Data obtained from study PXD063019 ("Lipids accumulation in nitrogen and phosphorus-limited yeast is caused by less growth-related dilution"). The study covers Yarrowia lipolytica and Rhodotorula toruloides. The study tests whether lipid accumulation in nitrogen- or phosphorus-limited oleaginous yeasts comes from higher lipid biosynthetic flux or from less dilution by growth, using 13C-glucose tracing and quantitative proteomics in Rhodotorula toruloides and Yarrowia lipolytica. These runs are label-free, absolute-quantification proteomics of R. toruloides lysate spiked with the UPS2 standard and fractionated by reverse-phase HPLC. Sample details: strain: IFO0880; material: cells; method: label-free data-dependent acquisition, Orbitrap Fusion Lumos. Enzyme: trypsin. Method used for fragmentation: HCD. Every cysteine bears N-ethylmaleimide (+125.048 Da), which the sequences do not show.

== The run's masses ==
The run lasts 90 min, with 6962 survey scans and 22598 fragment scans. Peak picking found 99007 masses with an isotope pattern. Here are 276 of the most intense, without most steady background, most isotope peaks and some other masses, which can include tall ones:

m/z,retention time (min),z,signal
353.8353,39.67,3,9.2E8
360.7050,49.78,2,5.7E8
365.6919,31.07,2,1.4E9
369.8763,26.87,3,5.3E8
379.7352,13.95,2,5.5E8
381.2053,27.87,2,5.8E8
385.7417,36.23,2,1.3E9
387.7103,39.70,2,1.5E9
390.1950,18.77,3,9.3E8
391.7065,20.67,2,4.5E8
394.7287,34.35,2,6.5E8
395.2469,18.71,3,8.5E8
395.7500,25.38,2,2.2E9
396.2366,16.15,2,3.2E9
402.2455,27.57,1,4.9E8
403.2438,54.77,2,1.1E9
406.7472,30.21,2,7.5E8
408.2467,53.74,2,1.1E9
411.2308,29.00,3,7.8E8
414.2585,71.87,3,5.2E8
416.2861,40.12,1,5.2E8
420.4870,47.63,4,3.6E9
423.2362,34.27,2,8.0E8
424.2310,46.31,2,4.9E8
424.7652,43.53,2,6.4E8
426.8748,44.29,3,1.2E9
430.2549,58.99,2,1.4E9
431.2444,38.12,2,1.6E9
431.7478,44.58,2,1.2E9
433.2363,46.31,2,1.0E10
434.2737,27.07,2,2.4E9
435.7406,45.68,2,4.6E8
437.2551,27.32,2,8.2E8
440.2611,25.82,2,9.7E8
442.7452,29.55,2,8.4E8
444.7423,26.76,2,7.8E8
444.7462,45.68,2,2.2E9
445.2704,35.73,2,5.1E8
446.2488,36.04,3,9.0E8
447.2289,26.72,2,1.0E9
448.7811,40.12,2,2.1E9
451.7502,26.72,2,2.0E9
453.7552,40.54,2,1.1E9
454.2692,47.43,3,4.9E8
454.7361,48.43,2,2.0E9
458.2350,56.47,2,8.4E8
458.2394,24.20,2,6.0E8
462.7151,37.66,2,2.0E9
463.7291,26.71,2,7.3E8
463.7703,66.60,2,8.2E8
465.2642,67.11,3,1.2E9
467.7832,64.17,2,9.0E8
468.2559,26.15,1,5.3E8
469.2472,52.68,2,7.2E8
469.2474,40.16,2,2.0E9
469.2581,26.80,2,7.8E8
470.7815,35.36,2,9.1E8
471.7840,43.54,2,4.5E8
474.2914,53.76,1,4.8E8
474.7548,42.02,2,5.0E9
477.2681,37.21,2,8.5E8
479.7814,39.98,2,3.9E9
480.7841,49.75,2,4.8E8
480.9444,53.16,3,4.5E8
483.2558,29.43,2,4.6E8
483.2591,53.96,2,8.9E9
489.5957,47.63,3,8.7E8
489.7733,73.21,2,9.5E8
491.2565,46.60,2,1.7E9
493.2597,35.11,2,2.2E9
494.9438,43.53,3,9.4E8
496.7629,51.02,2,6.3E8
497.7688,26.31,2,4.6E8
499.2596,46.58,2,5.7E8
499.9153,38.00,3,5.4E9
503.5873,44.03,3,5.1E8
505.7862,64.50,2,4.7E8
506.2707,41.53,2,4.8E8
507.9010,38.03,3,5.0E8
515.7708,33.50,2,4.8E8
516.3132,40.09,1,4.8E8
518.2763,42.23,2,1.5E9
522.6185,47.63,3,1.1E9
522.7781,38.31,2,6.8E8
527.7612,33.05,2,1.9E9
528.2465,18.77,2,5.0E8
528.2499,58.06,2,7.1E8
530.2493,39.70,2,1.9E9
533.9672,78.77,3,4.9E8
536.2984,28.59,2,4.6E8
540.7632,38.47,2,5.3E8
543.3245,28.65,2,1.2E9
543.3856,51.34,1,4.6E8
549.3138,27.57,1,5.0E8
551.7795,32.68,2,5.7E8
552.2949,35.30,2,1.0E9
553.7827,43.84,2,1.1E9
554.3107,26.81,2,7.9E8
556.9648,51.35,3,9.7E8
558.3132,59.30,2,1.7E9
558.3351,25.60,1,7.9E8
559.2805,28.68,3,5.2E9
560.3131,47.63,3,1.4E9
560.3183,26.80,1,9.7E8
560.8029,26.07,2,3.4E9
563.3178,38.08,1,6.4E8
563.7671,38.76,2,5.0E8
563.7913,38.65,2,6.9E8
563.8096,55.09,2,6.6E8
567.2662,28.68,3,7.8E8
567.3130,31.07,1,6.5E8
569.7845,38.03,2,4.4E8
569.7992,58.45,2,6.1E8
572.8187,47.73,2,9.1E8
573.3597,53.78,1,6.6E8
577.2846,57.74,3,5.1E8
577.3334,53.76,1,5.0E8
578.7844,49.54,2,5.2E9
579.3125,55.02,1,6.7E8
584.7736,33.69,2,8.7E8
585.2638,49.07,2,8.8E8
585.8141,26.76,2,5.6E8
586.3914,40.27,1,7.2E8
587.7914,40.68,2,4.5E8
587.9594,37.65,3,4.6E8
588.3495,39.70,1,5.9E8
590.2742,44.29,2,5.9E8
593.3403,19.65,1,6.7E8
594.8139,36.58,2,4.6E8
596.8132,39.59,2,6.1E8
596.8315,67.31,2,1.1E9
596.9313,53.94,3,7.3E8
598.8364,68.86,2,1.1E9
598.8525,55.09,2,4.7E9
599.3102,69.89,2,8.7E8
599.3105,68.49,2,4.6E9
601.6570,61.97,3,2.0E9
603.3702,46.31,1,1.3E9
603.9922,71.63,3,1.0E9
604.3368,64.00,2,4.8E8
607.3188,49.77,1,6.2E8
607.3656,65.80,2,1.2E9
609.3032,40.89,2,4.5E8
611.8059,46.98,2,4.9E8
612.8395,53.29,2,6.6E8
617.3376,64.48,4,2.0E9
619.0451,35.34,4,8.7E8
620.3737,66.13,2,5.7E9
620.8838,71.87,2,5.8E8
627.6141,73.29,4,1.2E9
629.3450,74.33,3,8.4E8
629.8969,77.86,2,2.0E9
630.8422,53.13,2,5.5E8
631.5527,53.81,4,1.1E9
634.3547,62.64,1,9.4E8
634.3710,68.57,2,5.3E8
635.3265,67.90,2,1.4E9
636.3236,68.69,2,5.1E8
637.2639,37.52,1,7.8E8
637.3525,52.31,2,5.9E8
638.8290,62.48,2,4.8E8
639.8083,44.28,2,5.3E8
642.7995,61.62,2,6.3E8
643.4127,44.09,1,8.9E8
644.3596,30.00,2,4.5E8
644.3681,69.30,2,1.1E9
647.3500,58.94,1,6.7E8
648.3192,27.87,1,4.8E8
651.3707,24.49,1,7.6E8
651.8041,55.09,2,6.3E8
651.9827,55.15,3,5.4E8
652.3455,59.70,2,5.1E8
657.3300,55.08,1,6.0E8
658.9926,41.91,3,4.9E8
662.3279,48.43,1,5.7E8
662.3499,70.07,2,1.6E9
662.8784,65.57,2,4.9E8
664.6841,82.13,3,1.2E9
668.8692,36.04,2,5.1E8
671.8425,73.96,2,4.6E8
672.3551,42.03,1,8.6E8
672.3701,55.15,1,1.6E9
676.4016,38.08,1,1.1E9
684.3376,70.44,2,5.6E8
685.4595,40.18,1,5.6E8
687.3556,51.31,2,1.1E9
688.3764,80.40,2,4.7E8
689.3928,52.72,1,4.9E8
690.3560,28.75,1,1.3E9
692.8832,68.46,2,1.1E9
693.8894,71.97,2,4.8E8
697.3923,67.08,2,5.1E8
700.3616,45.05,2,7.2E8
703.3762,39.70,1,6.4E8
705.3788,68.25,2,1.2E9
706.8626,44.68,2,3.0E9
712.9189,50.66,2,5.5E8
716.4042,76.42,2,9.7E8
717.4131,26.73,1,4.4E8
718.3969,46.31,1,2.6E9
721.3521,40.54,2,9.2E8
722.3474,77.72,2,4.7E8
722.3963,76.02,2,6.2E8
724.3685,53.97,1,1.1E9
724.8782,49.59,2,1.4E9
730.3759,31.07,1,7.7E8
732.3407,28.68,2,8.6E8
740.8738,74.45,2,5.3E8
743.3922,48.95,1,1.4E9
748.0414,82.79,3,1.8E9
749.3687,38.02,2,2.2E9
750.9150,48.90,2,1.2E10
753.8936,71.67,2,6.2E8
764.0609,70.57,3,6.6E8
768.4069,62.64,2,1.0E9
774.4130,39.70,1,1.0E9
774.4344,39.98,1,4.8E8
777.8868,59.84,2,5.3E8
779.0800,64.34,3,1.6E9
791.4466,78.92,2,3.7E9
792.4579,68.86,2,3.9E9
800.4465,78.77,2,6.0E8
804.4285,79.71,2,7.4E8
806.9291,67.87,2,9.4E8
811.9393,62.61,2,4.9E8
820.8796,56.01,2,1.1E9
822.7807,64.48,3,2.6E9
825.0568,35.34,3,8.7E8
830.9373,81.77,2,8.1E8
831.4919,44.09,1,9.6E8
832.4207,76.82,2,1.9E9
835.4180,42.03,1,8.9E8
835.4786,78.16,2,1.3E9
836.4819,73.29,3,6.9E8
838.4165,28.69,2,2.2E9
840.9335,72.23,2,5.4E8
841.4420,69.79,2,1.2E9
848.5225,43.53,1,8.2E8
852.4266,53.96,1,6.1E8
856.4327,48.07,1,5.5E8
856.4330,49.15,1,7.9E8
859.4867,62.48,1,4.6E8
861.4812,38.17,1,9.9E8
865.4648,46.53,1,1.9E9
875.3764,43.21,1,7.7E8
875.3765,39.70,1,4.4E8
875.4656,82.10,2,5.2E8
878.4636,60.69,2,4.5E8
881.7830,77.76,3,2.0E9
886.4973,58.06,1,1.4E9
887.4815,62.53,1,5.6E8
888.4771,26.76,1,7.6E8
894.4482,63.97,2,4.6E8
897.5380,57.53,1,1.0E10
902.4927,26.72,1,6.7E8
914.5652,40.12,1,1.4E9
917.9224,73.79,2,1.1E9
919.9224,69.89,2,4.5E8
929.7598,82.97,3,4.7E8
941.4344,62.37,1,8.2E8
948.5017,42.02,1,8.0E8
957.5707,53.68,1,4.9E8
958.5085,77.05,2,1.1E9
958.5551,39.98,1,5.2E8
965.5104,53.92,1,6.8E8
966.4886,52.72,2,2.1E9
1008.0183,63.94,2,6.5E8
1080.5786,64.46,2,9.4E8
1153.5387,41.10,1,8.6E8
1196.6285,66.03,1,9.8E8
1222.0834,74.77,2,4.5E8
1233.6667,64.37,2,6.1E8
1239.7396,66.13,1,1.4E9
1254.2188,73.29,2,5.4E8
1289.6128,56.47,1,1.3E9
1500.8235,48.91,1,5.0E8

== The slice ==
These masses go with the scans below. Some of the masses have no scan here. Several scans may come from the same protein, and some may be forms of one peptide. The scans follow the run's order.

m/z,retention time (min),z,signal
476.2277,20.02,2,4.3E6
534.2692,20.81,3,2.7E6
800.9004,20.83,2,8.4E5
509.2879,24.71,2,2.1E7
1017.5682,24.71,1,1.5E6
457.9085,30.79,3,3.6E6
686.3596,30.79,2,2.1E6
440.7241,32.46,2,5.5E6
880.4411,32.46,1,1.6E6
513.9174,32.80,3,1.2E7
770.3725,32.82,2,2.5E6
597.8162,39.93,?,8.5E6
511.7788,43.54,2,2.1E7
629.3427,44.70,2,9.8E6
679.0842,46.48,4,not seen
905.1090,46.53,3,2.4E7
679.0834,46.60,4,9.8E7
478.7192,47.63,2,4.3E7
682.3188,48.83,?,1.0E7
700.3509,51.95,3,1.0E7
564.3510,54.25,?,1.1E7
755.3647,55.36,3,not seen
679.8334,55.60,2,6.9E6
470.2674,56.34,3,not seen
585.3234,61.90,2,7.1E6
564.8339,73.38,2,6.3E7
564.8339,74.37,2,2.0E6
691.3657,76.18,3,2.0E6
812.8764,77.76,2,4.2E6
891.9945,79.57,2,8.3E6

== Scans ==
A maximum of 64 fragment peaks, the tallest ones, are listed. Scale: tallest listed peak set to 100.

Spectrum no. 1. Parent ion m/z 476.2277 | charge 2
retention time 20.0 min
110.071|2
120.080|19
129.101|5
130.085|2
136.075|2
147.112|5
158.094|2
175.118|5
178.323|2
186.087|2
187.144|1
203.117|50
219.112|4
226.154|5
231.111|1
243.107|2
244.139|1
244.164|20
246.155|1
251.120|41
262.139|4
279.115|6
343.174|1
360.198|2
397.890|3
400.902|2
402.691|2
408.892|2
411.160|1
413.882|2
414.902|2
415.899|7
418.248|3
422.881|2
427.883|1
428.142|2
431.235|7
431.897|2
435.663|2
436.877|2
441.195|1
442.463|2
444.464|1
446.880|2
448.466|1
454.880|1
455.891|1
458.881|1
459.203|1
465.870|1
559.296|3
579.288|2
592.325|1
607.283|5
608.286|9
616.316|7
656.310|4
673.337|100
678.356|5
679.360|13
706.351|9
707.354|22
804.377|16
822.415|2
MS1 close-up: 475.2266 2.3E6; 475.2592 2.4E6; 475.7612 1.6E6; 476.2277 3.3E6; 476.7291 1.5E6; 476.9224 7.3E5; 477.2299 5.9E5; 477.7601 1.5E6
Interpretation: FMGGQANAR (0.99)
Fragment matches:
120.080	F immonium
158.094	y1-NH3
175.118	y1
186.087	internal GQ
243.107	internal GGQ
246.155	y2
251.120	a2
279.115	b2
343.174	y3-NH3
360.198	y3
402.691	y8++
431.235	y4
559.296	y5
616.316	y6
656.310	y7-NH3
673.337	y7
804.377	y8

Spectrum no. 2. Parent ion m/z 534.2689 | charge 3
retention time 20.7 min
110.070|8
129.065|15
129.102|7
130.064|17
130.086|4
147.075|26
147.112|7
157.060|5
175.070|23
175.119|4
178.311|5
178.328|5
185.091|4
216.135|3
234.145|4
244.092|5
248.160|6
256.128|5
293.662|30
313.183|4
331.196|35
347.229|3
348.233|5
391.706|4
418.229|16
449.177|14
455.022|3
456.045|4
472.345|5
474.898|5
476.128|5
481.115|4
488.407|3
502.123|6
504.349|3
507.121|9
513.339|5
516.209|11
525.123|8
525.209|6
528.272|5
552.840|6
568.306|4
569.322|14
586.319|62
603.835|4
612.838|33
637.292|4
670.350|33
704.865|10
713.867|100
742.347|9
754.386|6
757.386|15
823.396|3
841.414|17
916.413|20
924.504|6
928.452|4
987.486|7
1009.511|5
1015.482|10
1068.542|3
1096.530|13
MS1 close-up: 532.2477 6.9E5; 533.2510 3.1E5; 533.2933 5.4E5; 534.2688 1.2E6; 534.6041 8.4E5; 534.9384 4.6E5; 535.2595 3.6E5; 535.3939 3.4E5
Interpretation: SSSDSGRPAAVPASPSK (0.99)
Fragment matches:
129.102	y1-H2O
130.086	y1-NH3
147.075	a2
147.112	y1
157.060	b2-H2O
175.070	b2
185.091	internal SP
216.135	y2-H2O
234.145	y2
244.092	b3-H2O
256.128	internal PAS
293.662	y6++
313.183	y3-H2O
331.196	y3
418.229	y4
528.272	prec-H2O+++
568.306	y6-H2O
569.322	y12++
586.319	y6
603.835	y13-H2O++
612.838	y13++
670.350	y14++
704.865	y15-H2O++
713.867	y15++
757.386	y16++
916.413	b10
924.504	y10
987.486	a11
1015.482	b11

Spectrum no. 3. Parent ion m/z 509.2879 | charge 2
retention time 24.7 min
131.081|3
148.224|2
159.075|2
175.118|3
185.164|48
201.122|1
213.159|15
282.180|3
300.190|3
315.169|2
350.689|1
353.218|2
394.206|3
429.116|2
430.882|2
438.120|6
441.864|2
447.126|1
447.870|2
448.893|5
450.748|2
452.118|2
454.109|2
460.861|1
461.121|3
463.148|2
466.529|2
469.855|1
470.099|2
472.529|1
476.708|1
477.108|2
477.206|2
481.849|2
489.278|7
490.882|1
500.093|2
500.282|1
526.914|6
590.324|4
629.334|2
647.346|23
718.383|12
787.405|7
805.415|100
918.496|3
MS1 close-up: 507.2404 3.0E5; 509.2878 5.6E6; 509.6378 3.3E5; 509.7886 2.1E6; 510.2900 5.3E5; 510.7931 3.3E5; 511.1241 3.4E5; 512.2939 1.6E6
Interpretation: VISAGTGSAVR (0.99)
Fragment matches:
131.081	internal SA-CO
159.075	internal SA
175.118	y1
185.164	a2
201.122	internal IS
213.159	b2
282.180	b3-H2O
300.190	b3
315.169	y7-H2O++
350.689	y8-H2O++
353.218	b4-H2O
394.206	y9-H2O++
450.748	y10-H2O++
489.278	y5
500.282	prec-H2O++
590.324	y6
629.334	y7-H2O
647.346	y7
718.383	y8
787.405	y9-H2O
805.415	y9
918.496	y10

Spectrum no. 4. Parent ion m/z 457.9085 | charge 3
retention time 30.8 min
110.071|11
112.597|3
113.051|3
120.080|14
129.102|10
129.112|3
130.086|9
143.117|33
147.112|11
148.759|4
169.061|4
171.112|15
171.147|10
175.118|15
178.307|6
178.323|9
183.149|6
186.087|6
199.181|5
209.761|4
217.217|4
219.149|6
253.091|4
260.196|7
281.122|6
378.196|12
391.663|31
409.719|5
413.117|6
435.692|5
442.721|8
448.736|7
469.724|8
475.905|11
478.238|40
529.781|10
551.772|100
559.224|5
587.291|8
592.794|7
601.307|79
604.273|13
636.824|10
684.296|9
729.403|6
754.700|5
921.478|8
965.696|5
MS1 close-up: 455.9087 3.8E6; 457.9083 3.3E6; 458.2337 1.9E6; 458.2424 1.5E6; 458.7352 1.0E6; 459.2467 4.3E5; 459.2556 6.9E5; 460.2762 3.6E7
Interpretation: GLVFAEGETHRR (0.95)
Fragment matches:
110.071	H immonium
120.080	F immonium
129.112	R immonium
143.117	a2
171.112	b2
175.118	y1
378.196	y6++
442.721	y7++
469.724	y8-NH3++
478.238	y8++
551.772	y9++
592.794	y10-NH3++
601.307	y10++

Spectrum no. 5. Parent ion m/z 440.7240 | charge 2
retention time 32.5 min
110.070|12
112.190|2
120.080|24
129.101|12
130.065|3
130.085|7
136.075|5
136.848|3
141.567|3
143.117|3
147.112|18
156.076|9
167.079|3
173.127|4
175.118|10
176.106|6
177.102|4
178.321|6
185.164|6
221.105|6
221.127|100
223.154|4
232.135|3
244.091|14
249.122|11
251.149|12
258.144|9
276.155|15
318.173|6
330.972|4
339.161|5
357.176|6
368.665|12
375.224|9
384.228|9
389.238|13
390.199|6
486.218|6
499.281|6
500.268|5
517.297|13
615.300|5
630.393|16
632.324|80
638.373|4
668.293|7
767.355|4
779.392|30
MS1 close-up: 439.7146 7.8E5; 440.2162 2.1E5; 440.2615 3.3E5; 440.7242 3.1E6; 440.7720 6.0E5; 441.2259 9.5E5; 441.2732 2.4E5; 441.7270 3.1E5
Interpretation: TFDQLEK (0.99)
Fragment matches:
120.080	F immonium
129.101	y1-H2O
130.085	y1-NH3
147.112	y1
221.127	a2
244.091	internal DQ
249.122	b2
258.144	y2-H2O
276.155	y2
357.176	internal DQL
389.238	y3
390.199	y6++
486.218	internal DQLE
499.281	y4-H2O
500.268	y4-NH3
517.297	y4
615.300	y5-NH3
632.324	y5
779.392	y6

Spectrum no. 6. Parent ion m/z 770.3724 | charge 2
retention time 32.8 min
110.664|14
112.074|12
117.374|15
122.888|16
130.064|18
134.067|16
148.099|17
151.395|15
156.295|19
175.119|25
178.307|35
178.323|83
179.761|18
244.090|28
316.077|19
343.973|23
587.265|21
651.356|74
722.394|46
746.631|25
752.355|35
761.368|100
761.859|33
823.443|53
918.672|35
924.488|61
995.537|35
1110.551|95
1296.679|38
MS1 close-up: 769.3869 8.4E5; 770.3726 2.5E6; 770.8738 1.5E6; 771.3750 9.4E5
Interpretation: QDSVDATTAPELHR (0.99)
Fragment matches:
175.119	y1
244.090	b2
651.356	y5
722.394	y6
761.368	prec-H2O++
761.859	prec-NH3++
823.443	y7
924.488	y8
1110.551	y10

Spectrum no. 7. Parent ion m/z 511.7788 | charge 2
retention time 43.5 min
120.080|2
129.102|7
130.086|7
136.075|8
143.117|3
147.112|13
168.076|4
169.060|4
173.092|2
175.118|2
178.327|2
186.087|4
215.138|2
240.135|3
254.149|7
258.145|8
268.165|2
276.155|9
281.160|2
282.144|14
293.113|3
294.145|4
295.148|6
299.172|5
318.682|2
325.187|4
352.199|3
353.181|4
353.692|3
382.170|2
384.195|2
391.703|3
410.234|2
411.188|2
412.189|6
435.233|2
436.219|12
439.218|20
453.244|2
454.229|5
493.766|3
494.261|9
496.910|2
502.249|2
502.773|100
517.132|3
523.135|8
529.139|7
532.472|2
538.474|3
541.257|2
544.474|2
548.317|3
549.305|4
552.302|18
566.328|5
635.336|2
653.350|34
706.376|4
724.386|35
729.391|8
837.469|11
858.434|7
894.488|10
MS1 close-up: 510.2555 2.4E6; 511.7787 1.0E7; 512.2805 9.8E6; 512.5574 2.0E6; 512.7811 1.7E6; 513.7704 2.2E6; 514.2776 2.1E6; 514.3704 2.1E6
Interpretation: QGLATLYEK (0.99)
Fragment matches:
129.102	y1-H2O
130.086	y1-NH3
136.075	Y immonium
147.112	y1
168.076	b2-H2O
169.060	b2-NH3
173.092	internal AT
186.087	b2
215.138	internal TL
258.145	y2-H2O
276.155	y2
281.160	b3-H2O
282.144	b3-NH3
293.113	internal YE
299.172	b3
352.199	b4-H2O
353.181	b4-NH3
353.692	y6-H2O++
410.234	y7-H2O++
439.218	y3
453.244	b5-H2O
454.229	b5-NH3
502.773	prec-H2O++
552.302	y4
566.328	b6-H2O
635.336	y5-H2O
653.350	y5
706.376	y6-H2O
724.386	y6
729.391	b7-H2O
837.469	y7
858.434	b8-H2O
894.488	y8

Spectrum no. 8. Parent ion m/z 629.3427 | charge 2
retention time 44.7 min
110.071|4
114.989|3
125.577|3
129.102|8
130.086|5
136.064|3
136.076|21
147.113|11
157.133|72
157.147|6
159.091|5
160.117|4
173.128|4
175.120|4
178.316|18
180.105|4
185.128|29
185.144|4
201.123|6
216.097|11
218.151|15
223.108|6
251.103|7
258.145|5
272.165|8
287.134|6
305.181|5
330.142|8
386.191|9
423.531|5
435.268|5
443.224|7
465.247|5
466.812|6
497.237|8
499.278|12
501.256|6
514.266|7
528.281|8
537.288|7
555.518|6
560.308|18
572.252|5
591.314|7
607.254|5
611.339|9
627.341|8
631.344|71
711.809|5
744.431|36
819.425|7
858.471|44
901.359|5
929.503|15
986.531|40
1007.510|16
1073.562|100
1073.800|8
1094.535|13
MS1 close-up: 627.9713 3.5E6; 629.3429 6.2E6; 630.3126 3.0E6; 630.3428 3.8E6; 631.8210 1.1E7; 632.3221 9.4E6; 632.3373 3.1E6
Interpretation: ALSGANIANEVAK (0.99)
Fragment matches:
129.102	y1-H2O
130.086	y1-NH3
147.113	y1
157.133	a2
185.128	b2
201.123	y2-NH3
216.097	internal SGA
218.151	y2
258.145	internal LSG
272.165	b3
330.142	internal SGAN
465.247	y9++
497.237	b6-NH3
514.266	b6
528.281	y11-H2O++
537.288	y11++
560.308	y5
627.341	b7
631.344	y6
744.431	y7
858.471	y8
929.503	y9
986.531	y10
1073.562	y11
1094.535	b12-NH3

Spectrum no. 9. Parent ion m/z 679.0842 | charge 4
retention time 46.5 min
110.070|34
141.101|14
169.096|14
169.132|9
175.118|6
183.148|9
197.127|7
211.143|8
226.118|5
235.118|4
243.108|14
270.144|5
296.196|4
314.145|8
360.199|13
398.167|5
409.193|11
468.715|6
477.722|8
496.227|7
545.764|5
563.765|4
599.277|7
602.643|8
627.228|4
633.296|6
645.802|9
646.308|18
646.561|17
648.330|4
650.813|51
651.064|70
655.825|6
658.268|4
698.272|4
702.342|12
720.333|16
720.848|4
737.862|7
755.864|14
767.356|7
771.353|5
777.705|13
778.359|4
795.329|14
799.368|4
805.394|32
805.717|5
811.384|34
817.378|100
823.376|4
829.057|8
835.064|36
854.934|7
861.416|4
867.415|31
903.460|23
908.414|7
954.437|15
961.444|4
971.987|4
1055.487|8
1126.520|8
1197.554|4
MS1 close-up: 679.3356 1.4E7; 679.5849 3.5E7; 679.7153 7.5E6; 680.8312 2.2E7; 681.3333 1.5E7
Interpretation: IPATGESDHPVVAELAATHPSSADNAR (0.99)
Fragment matches:
110.070	H immonium
141.101	internal PA-CO
169.096	internal PA
169.132	internal PV-CO
175.118	y1
183.148	a2
197.127	internal PV
211.143	b2
235.118	internal HP
270.144	internal PAT
296.196	internal PVV
360.199	y3
409.193	y8++
468.715	y9-H2O++
477.722	y9++
563.765	y11++
599.277	y12++
602.643	y18+++
633.296	y6
648.330	y19+++
650.813	y26++++
651.064	y26++++ isotope
655.825	y13++
702.342	b14++
720.333	y7
755.864	y15++
771.353	b8
777.705	y23+++
799.368	y8-H2O
805.394	y16++
811.384	y24+++
817.378	y8
835.064	y25+++
854.934	y17++
867.415	y26+++
903.460	y18++
908.414	b9
954.437	y9
971.987	y19++
1055.487	y10
1126.520	y11
1197.554	y12

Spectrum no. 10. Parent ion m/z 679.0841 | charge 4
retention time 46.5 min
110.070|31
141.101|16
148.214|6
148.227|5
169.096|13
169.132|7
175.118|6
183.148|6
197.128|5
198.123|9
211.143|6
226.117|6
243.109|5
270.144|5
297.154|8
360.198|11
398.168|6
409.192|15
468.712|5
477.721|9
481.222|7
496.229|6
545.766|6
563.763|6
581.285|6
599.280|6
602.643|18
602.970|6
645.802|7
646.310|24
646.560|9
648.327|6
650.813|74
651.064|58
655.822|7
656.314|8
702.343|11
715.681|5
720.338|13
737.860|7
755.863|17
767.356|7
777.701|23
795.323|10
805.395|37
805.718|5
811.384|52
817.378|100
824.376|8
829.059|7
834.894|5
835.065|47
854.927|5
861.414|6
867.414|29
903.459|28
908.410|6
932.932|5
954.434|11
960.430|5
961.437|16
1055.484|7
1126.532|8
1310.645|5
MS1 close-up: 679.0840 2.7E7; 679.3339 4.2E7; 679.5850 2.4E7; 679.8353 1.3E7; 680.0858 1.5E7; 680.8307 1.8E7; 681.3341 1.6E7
The same precursor as scan 9 and at about the same time. Recurring here: that scan's y18++, y18+++, y19+++, y23+++, y24+++, y25+++, y26+++ and y26++++.
Interpretation: IPATGESDHPVVAELAATHPSSADNAR (0.99)
Fragment matches:
110.070	H immonium
141.101	internal PA-CO
169.096	internal PA
169.132	internal PV-CO
175.118	y1
183.148	a2
197.128	internal PV
211.143	b2
270.144	internal PAT
360.198	y3
409.192	y8++
468.712	y9-H2O++
477.721	y9++
563.763	y11++
599.280	y12++
602.643	y18+++
648.327	y19+++
650.813	y26++++
651.064	y26++++ isotope
655.822	y13++
656.314	b7
702.343	b14++
715.681	y21+++
755.863	y15++
777.701	y23+++
805.395	y16++
811.384	y24+++
817.378	y8
835.065	y25+++
854.927	y17++
867.414	y26+++
903.459	y18++
908.410	b9
954.434	y9
1055.484	y10
1126.532	y11
1310.645	y13

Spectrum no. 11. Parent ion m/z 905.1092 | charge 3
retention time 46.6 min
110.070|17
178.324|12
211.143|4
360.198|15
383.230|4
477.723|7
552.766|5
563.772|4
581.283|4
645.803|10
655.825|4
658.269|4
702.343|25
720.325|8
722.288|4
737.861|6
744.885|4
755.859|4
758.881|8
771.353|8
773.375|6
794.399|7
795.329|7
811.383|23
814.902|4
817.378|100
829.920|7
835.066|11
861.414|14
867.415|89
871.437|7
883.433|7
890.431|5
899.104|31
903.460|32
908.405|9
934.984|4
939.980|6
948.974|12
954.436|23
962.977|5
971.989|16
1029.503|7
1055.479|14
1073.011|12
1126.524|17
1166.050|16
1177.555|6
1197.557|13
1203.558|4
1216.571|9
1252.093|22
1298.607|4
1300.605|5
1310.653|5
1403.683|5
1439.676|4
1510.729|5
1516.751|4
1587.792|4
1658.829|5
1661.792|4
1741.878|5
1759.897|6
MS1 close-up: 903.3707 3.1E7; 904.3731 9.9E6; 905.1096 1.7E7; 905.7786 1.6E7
Same neutral mass as scan 10, at another charge and at about the same time. The peaks in common include scan 10's y11++, y13, y13++, y15++, y18++, y24+++, y25+++ and y26+++.
Interpretation: IPATGESDHPVVAELAATHPSSADNAR (0.99)
Fragment matches:
110.070	H immonium
211.143	b2
360.198	y3
383.230	b4
477.723	y9++
552.766	b11++
563.772	y11++
655.825	y13++
702.343	b14++
720.325	y7
755.859	y15++
758.881	b15++
771.353	b8
794.399	b16++
811.383	y24+++
817.378	y8
829.920	b17++
835.066	y25+++
867.415	y26+++
871.437	b18-H2O++
899.104	prec-H2O+++
903.460	y18++
908.405	b9
939.980	b19-H2O++
948.974	b19++
954.436	y9
962.977	y19-H2O++
971.989	y19++
1029.503	y20++
1055.479	y10
1073.011	y21++
1126.524	y11
1166.050	y23++
1177.555	b24++
1197.557	y12
1216.571	y24++
1252.093	y25++
1300.605	y26++
1310.653	y13
1403.683	b14
1439.676	y14
1510.729	y15
1516.751	b15
1587.792	b16
1658.829	b17
1741.878	b18-H2O
1759.897	b18

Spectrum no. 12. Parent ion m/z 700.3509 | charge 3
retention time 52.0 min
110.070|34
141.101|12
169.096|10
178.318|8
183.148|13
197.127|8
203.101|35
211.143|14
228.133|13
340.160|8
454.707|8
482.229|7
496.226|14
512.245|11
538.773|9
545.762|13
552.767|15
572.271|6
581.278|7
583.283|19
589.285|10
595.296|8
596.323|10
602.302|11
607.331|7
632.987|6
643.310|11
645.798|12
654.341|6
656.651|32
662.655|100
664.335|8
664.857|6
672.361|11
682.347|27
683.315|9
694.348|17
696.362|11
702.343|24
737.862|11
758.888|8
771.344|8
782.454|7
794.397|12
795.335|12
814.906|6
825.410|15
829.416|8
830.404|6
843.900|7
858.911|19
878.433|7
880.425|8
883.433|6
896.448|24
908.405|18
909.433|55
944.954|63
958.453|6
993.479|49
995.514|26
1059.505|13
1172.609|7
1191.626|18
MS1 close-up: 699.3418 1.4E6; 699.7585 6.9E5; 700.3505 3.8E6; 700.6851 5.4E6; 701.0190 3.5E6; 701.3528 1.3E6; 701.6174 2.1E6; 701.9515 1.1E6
Against scan 11, this peptide measures about 614.27 Da lighter. Shared peaks include that scan's b2, b8, b9, b11++, b14++, b15++ and b16++. Moved by the same mass: that scan's y8 to 203.101 (y2 here), y9 to 340.160 (y3 here), y11 to 512.245 (y5 here), y12 to 583.283 (y6 here), y13 to 696.362 (y7 here).
Interpretation: IPATGESDHPVVAELAATHPS (0.99)
Fragment matches:
110.070	H immonium
141.101	internal PA-CO
169.096	internal PA
183.148	a2
197.127	internal PV
203.101	y2
211.143	b2
340.160	y3
454.707	b9++
512.245	y5
552.767	b11++
583.283	y6
596.323	y12++
602.302	b12++
662.655	y20+++
664.857	y13++
694.348	prec-H2O+++
696.362	y7
702.343	b14++
758.888	b15++
771.344	b8
794.397	b16++
825.410	y8
830.404	y16++
858.911	y17++
878.433	y9-H2O
896.448	y9
908.405	b9
909.433	y18++
944.954	y19++
993.479	y20++
995.514	y10
1191.626	y12

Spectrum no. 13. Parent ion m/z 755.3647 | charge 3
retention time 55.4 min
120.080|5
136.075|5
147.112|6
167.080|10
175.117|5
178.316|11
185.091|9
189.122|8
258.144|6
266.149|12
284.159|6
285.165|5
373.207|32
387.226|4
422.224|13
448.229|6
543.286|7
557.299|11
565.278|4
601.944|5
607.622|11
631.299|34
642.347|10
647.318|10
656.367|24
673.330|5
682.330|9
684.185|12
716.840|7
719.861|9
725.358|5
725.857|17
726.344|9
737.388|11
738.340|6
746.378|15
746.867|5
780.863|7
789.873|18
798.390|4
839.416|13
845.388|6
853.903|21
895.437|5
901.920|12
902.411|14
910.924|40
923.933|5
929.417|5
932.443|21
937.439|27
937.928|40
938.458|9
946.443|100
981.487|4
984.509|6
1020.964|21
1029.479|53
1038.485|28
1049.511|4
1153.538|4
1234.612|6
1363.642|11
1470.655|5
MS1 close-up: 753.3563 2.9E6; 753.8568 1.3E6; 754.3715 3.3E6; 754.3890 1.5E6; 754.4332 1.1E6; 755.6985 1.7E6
Interpretation: QRHPGVGYFSSFSQQNAPSVA (0.99)
Fragment matches:
120.080	F immonium
136.075	Y immonium
167.080	internal PS-H2O
185.091	internal PS
189.122	y2
258.144	y3-H2O
266.149	internal PSV-H2O
284.159	internal PSV
285.165	b2
373.207	y4
422.224	b3
448.229	b8++
565.278	b10++
673.330	b12-H2O++
682.330	b12++
716.840	b13-H2O++
780.863	b14-H2O++
789.873	b14++
845.388	b15-NH3++
853.903	b15++
901.920	b16-H2O++
902.411	b16-NH3++
910.924	b16++
937.439	b17-H2O++
937.928	b17-NH3++
946.443	b17++
1029.479	b19-H2O++
1038.485	b19++
1363.642	b12

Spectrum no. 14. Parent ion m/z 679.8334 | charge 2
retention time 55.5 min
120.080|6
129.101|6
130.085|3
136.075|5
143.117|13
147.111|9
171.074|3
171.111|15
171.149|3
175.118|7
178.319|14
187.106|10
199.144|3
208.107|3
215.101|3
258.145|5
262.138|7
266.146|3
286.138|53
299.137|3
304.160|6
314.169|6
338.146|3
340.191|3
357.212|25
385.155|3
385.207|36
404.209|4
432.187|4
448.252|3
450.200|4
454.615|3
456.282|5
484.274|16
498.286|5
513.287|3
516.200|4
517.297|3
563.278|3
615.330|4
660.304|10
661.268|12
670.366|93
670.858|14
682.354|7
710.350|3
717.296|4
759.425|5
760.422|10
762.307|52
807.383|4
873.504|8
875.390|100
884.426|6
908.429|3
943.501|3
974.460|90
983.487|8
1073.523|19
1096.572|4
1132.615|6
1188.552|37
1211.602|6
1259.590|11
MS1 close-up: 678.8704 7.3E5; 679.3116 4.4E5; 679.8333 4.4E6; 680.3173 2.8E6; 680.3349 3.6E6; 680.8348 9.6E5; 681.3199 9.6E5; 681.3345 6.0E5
Interpretation: VADVVITCEER (0.99)
Fragment matches:
143.117	a2
171.111	b2
171.149	internal VV-CO
175.118	y1
187.106	internal DV-CO
199.144	internal VV
215.101	internal DV
258.145	a3
286.138	b3
304.160	y2
314.169	internal DVV
357.212	a4
385.207	b4
456.282	a5
484.274	b5
762.307	y5
875.390	y6
974.460	y7
1073.523	y8
1188.552	y9
1259.590	y10

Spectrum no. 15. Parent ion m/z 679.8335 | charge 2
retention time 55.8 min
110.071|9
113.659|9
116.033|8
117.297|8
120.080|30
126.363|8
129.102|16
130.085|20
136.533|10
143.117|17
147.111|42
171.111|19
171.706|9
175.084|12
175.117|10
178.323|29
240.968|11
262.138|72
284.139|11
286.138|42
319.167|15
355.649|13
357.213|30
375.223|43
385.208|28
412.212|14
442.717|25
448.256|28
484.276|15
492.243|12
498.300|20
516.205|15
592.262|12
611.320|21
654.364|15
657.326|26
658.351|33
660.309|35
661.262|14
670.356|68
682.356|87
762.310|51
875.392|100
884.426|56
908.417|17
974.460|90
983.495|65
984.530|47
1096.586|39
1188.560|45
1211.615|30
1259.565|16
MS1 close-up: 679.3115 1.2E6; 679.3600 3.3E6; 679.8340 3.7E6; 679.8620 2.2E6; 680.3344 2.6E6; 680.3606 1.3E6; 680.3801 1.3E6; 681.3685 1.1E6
Same precursor as scan 14 and at about the same time. Recurring here: that scan's b3, b4, b5, y1, y5, y6, y7 and y9.
Interpretation: VADVVITCEER (0.99)
Fragment matches:
143.117	a2
171.111	b2
175.117	y1
286.138	b3
357.213	a4
385.208	b4
484.276	b5
661.262	y4
762.310	y5
875.392	y6
974.460	y7
1188.560	y9

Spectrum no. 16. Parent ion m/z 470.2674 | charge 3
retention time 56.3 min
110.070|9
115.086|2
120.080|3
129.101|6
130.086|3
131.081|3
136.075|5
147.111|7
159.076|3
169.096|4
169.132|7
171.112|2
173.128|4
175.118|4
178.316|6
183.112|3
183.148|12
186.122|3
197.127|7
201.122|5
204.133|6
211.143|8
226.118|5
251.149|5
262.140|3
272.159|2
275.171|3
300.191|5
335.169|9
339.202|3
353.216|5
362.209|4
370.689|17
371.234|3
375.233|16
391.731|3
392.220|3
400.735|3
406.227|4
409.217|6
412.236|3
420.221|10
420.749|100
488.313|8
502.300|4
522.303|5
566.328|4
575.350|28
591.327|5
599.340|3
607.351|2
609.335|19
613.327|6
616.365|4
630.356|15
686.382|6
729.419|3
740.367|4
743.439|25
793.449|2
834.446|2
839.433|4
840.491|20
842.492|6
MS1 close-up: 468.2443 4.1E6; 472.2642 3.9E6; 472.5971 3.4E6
Interpretation: none found

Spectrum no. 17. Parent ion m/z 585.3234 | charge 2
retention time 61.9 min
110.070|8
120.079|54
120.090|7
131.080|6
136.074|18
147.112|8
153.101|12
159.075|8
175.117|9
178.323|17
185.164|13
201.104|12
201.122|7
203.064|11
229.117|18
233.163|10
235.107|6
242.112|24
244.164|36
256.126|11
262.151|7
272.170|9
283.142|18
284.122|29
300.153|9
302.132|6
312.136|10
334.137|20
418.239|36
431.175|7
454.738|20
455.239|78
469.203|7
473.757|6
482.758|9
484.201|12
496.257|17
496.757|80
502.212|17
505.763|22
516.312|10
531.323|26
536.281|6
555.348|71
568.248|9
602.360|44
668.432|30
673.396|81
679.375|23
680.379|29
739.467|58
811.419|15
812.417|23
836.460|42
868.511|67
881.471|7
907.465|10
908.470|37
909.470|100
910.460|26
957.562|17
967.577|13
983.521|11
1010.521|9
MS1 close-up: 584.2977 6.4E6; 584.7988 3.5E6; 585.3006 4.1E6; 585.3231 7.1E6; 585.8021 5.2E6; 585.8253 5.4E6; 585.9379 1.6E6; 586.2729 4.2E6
Interpretation: N(deam)SVEAIPTLPK (0.98)
Fragment matches:
147.112	y1
203.064	b2
244.164	y2
284.122	b3-H2O
300.153	internal VEA
302.132	b3
431.175	b4
484.201	b5-H2O
502.212	b5
555.348	y5
668.432	y6
739.467	y7
868.511	y8
908.470	b9-H2O
967.577	y9

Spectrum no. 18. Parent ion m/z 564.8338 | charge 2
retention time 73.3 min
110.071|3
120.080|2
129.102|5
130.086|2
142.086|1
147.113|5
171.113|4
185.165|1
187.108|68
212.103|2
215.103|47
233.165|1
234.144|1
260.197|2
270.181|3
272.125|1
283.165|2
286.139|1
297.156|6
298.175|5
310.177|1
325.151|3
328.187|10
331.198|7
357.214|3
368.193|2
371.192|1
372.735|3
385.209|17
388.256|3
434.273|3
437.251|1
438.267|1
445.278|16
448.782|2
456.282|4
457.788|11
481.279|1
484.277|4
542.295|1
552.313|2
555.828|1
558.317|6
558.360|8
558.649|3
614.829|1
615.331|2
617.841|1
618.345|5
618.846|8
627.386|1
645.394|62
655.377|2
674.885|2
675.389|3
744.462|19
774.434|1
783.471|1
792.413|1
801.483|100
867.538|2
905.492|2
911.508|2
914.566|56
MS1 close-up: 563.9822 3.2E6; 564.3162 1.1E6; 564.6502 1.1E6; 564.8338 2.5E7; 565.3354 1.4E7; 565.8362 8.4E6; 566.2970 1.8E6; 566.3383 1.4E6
Interpretation: DVLGVSLGGALK (0.99)
Fragment matches:
129.102	y1-H2O
130.086	y1-NH3
147.113	y1
171.113	internal LG
187.108	a2
215.103	b2
260.197	y2
270.181	internal VLG
310.177	b3-H2O
328.187	b3
357.214	a4
372.735	y8++
385.209	b4
388.256	y4
445.278	y5
448.782	y10-H2O++
456.282	a5
457.788	y10++
484.277	b5
555.828	prec-H2O++
558.360	y6
627.386	y7-H2O
645.394	y7
744.462	y8
783.471	y9-H2O
801.483	y9
914.566	y10

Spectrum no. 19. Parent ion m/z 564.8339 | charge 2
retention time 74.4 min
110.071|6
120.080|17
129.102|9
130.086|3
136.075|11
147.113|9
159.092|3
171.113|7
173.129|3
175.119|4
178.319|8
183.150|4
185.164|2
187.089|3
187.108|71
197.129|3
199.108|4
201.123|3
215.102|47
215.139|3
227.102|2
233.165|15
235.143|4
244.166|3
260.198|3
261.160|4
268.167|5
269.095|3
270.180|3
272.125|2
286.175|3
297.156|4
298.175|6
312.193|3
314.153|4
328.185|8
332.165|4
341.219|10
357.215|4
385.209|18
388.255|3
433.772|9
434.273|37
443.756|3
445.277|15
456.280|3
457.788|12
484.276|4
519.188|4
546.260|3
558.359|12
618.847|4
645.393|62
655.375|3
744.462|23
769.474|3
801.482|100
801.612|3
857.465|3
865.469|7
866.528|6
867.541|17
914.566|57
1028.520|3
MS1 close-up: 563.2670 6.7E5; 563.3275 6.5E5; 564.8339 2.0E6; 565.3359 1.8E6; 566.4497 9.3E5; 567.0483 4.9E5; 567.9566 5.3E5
Same precursor as scan 18. Recurring here: scan 18's y4, y5, y6, y7, y8, y9, y10 and y10++.
Interpretation: DVLGVSLGGALK (0.99)
Fragment matches:
129.102	y1-H2O
130.086	y1-NH3
147.113	y1
171.113	internal LG
173.129	internal SL-CO
187.108	a2
201.123	internal SL
215.102	b2
260.198	y2
270.180	internal VLG
328.185	b3
357.215	a4
385.209	b4
388.255	y4
445.277	y5
456.280	a5
457.788	y10++
484.276	b5
558.359	y6
645.393	y7
744.462	y8
801.482	y9
914.566	y10

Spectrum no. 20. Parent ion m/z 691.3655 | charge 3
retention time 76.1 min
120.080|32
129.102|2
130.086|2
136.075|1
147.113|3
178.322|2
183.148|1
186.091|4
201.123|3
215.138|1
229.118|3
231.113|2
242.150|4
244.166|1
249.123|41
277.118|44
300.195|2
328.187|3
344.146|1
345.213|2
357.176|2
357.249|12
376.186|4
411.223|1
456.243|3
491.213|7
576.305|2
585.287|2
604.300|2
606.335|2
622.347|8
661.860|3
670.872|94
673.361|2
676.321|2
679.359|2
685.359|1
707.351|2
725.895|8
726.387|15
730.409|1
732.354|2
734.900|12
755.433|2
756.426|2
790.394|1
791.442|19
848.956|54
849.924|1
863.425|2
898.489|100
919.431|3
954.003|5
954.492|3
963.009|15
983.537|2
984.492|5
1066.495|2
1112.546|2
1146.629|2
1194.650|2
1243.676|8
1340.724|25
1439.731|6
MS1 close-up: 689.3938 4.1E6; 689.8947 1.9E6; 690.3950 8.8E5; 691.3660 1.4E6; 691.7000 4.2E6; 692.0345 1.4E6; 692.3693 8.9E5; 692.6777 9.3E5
Interpretation: FEVDIQPPPRYPFEPLK (0.99)
Fragment matches:
120.080	F immonium
129.102	y1-H2O
130.086	y1-NH3
136.075	Y immonium
147.113	y1
201.123	internal EV-CO
229.118	internal EV
242.150	internal IQ
249.123	a2
277.118	b2
328.187	internal VDI
344.146	internal EVD
357.176	internal DIQ
357.249	y3
376.186	b3
456.243	internal VDIQ
491.213	b4
576.305	a5
604.300	b5
622.347	y10++
661.860	y11-H2O++
670.872	y11++
685.359	prec-H2O+++
725.895	y12-H2O++
726.387	y12-NH3++
730.409	y6
732.354	b6
734.900	y12++
791.442	y13++
848.956	y14++
898.489	y15++
954.003	y16-H2O++
954.492	b16-H2O++
963.009	y16++
1146.629	y9
1243.676	y10
1340.724	y11
1439.731	b12

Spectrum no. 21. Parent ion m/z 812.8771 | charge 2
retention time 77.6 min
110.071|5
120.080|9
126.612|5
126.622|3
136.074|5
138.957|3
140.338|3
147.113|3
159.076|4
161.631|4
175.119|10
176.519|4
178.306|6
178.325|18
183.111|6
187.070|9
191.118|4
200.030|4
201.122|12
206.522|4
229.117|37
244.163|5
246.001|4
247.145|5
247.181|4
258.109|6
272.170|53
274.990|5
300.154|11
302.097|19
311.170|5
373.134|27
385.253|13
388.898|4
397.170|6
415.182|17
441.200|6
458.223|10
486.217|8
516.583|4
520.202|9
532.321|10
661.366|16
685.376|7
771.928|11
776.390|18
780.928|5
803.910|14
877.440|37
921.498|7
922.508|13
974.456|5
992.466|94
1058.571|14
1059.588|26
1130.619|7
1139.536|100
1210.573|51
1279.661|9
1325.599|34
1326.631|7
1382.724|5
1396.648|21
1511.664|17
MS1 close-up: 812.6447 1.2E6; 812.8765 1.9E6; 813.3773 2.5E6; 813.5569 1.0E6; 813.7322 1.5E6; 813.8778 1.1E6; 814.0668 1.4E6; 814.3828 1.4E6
Interpretation: IDADAFDTDEFIPR (0.99)
Fragment matches:
120.080	F immonium
159.076	internal DA-CO
175.119	y1
187.070	internal DA
201.122	a2
229.117	b2
258.109	internal ADA
272.170	y2
300.154	b3
302.097	internal DAD
373.134	internal DADA
385.253	y3
397.170	b4-H2O
415.182	b4
458.223	a5
486.217	b5
532.321	y4
661.366	y5
776.390	y6
877.440	y7
974.456	y8-H2O
992.466	y8
1139.536	y9
1210.573	y10
1325.599	y11
1396.648	y12
1511.664	y13

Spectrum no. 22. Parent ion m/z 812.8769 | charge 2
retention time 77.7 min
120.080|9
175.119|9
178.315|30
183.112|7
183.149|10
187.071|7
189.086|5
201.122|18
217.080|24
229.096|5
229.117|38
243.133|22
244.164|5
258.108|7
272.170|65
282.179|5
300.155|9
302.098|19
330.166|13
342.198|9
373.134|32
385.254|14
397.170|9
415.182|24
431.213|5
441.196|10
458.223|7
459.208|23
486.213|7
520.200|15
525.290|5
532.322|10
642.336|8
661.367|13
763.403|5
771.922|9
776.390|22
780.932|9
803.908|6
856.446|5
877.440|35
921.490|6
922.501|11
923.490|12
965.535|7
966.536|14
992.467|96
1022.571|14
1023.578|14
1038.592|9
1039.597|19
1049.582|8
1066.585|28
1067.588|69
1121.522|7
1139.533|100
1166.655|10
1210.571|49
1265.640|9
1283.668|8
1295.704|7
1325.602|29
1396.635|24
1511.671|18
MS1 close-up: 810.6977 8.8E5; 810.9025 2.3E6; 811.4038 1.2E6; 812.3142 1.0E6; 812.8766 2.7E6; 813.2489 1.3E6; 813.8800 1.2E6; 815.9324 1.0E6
The same precursor as scan 21 and at about the same time. Shared peaks include scan 21's y6, y7, y8, y9, y10, y11, y12 and y13.
Interpretation: IDADAFDTDEFIPR (0.99)
Fragment matches:
120.080	F immonium
175.119	y1
187.071	internal DA
189.086	internal DT-CO
201.122	a2
217.080	internal DT
229.117	b2
258.108	internal ADA
272.170	y2
300.155	b3
302.098	internal DAD
373.134	internal DADA
385.254	y3
397.170	b4-H2O
415.182	b4
532.322	y4
661.367	y5
776.390	y6
877.440	y7
992.467	y8
1121.522	y9-H2O
1139.533	y9
1210.571	y10
1325.602	y11
1396.635	y12
1511.671	y13

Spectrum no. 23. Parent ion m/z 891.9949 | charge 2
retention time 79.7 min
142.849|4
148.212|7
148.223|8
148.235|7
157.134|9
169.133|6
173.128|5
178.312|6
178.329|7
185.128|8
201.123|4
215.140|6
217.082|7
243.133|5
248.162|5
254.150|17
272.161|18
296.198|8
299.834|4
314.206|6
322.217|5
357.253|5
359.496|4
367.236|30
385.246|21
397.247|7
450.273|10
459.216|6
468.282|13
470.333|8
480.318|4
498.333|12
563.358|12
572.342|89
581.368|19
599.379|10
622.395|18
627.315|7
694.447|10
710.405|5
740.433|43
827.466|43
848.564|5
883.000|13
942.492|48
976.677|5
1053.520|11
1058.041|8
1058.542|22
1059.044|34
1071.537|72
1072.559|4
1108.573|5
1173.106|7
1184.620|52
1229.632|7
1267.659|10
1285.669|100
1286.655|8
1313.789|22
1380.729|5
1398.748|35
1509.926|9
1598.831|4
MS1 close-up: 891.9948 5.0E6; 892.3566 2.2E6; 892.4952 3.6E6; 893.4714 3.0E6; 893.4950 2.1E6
Interpretation: ALSLLTLEDSPAPGGLTK (0.99)
Fragment matches:
157.134	a2
173.128	internal LS-CO
185.128	b2
201.123	internal LS
215.140	internal LT
243.133	internal LE
248.162	y2
254.150	b3-H2O
272.161	b3
296.198	internal LSL-H2O
314.206	internal LSL
357.253	a4
367.236	b4-H2O
385.246	b4
470.333	a5
480.318	b5-H2O
498.333	b5
572.342	y6
581.368	b6-H2O
599.379	b6
694.447	b7-H2O
740.433	y8
827.466	y9
883.000	prec-H2O++
942.492	y10
1053.520	y11-H2O
1071.537	y11
1184.620	y12
1267.659	y13-H2O
1285.669	y13
1398.748	y14

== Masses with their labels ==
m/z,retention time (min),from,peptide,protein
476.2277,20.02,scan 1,FMGGQANAR,BY PROTMAP: gi|342320177|gb|EGU12119.1| WD-repeat-containing protein [Rhodotorula glutinis ATCC 204091] (A0A0K3CR65)
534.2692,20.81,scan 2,SSSDSGRPAAVPASPSK,BY PROTMAP: gi|647398622|emb|CDR42689.1| RHTO0S07e03004g1_1 [Rhodosporidium toruloides] (A0A0K3CGW3)
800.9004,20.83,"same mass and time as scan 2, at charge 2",SSSDSGRPAAVPASPSK,BY PROTMAP: gi|647398622|emb|CDR42689.1| RHTO0S07e03004g1_1 [Rhodosporidium toruloides] (A0A0K3CGW3)
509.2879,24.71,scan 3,VISAGTGSAVR,protein-serine/threonine phosphatase (A0A0K3CFC5)
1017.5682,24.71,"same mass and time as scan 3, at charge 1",VISAGTGSAVR,protein-serine/threonine phosphatase (A0A0K3CFC5)
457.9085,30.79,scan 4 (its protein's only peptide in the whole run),GLVFAEGETHRR,Cytochrome P450 (A0A511K9A8) (rests on one peptide)
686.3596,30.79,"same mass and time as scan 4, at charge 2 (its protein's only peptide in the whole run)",GLVFAEGETHRR,Cytochrome P450 (A0A511K9A8) (rests on one peptide)
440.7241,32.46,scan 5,TFDQLEK,Glycerol-3-phosphate dehydrogenase [NAD(+)] (A0A0K3CDD5)
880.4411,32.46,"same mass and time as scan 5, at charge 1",TFDQLEK,Glycerol-3-phosphate dehydrogenase [NAD(+)] (A0A0K3CDD5)
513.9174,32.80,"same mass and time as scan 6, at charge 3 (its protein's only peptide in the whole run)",QDSVDATTAPELHR,Peptide transporter MTD1 (A0A0K3CI67) (rests on one peptide)
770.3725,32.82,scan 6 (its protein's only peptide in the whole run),QDSVDATTAPELHR,Peptide transporter MTD1 (A0A0K3CI67) (rests on one peptide)
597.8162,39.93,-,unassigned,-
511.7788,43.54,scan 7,QGLATLYEK,Superkiller protein 3 (A0A2T0A0J2)
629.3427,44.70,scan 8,ALSGANIANEVAK,Glycerol-3-phosphate dehydrogenase [NAD(+)] (A0A0K3CDD5)
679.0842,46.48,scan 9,IPATGESDHPVVAELAATHPSSADNAR,BY PROTMAP: gi|472587414|gb|EMS24913.1| MFS transporter [Rhodosporidium toruloides NP11] gi|647401346|emb|CDR47520.1| RHTO0S14e04720g1_1 [Rhodosporidium toruloides] (A0A0K3CEP3)
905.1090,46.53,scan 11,IPATGESDHPVVAELAATHPSSADNAR,BY PROTMAP: gi|472587414|gb|EMS24913.1| MFS transporter [Rhodosporidium toruloides NP11] gi|647401346|emb|CDR47520.1| RHTO0S14e04720g1_1 [Rhodosporidium toruloides] (A0A0K3CEP3)
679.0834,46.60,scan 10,IPATGESDHPVVAELAATHPSSADNAR,BY PROTMAP: gi|472587414|gb|EMS24913.1| MFS transporter [Rhodosporidium toruloides NP11] gi|647401346|emb|CDR47520.1| RHTO0S14e04720g1_1 [Rhodosporidium toruloides] (A0A0K3CEP3)
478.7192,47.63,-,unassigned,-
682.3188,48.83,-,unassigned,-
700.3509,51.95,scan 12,IPATGESDHPVVAELAATHPS,BY PROTMAP: gi|472587414|gb|EMS24913.1| MFS transporter [Rhodosporidium toruloides NP11] gi|647401346|emb|CDR47520.1| RHTO0S14e04720g1_1 [Rhodosporidium toruloides] (A0A0K3CEP3)
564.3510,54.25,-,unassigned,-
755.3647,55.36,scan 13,QRHPGVGYFSSFSQQNAPSVA,BY PROTMAP: gi|647398622|emb|CDR42689.1| RHTO0S07e03004g1_1 [Rhodosporidium toruloides] (A0A0K3CGW3)
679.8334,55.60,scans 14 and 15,VADVVITCEER,protein-serine/threonine phosphatase (A0A0K3CFC5)
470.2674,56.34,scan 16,unassigned,-
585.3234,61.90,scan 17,N(deam)SVEAIPTLPK,BY PROTMAP: gi|472587414|gb|EMS24913.1| MFS transporter [Rhodosporidium toruloides NP11] gi|647401346|emb|CDR47520.1| RHTO0S14e04720g1_1 [Rhodosporidium toruloides] (A0A0K3CEP3)
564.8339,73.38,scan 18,DVLGVSLGGALK,Glycerol-3-phosphate dehydrogenase [NAD(+)] (A0A0K3CDD5)
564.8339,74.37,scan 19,DVLGVSLGGALK,Glycerol-3-phosphate dehydrogenase [NAD(+)] (A0A0K3CDD5)
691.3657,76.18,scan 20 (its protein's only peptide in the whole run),FEVDIQPPPRYPFEPLK,Ubiquitin-conjugating enzyme/RWD-like protein (A0A2T0A1A1) (rests on one peptide)
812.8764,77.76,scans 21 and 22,IDADAFDTDEFIPR,BY PROTMAP: gi|342320177|gb|EGU12119.1| WD-repeat-containing protein [Rhodotorula glutinis ATCC 204091] (A0A0K3CR65)
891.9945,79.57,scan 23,ALSLLTLEDSPAPGGLTK,Superkiller protein 3 (A0A2T0A0J2)

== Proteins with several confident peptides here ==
- Scans 1, 21 and 22: 2 peptides of BY PROTMAP: gi|342320177|gb|EGU12119.1| WD-repeat-containing protein [Rhodotorula glutinis ATCC 204091] (FGENESH: predicted gene_11.53, A0A0K3CR65). These scans cover residues 137-150 and 154-162 of its 844 residues.
- Scans 2 and 13: 2 peptides of BY PROTMAP: gi|647398622|emb|CDR42689.1| RHTO0S07e03004g1_1 [Rhodosporidium toruloides] (FGENESH: predicted gene_7.68, A0A0K3CGW3). These scans cover residues 134-150 and 1097-1117 of its 1214 residues.
- Scans 3, 14 and 15: 2 peptides of protein-serine/threonine phosphatase (FGENESH: predicted gene_6.441, A0A0K3CFC5). These scans cover residues 144-154 and 215-225 of its 1205 residues.
- Scans 5, 8, 18 and 19: 3 peptides of Glycerol-3-phosphate dehydrogenase [NAD(+)] (FGENESH: predicted gene_2.221, A0A0K3CDD5). These scans cover residues 155-167, 202-213 and 292-298 of its 351 residues.
- Scans 7 and 23: 2 peptides of Superkiller protein 3 (AAT19DRAFT_10385, A0A2T0A0J2). These scans cover residues 101-109 and 1293-1310 of its 1571 residues.
- Scans 9, 10, 11, 12 and 17: 3 peptides of BY PROTMAP: gi|472587414|gb|EMS24913.1| MFS transporter [Rhodosporidium toruloides NP11] gi|647401346|emb|CDR47520.1| RHTO0S14e04720g1_1 [Rhodosporidium toruloides] (FGENESH: predicted gene_2.691, A0A0K3CEP3). These scans cover residues 6-32 and 551-561 of its 612 residues.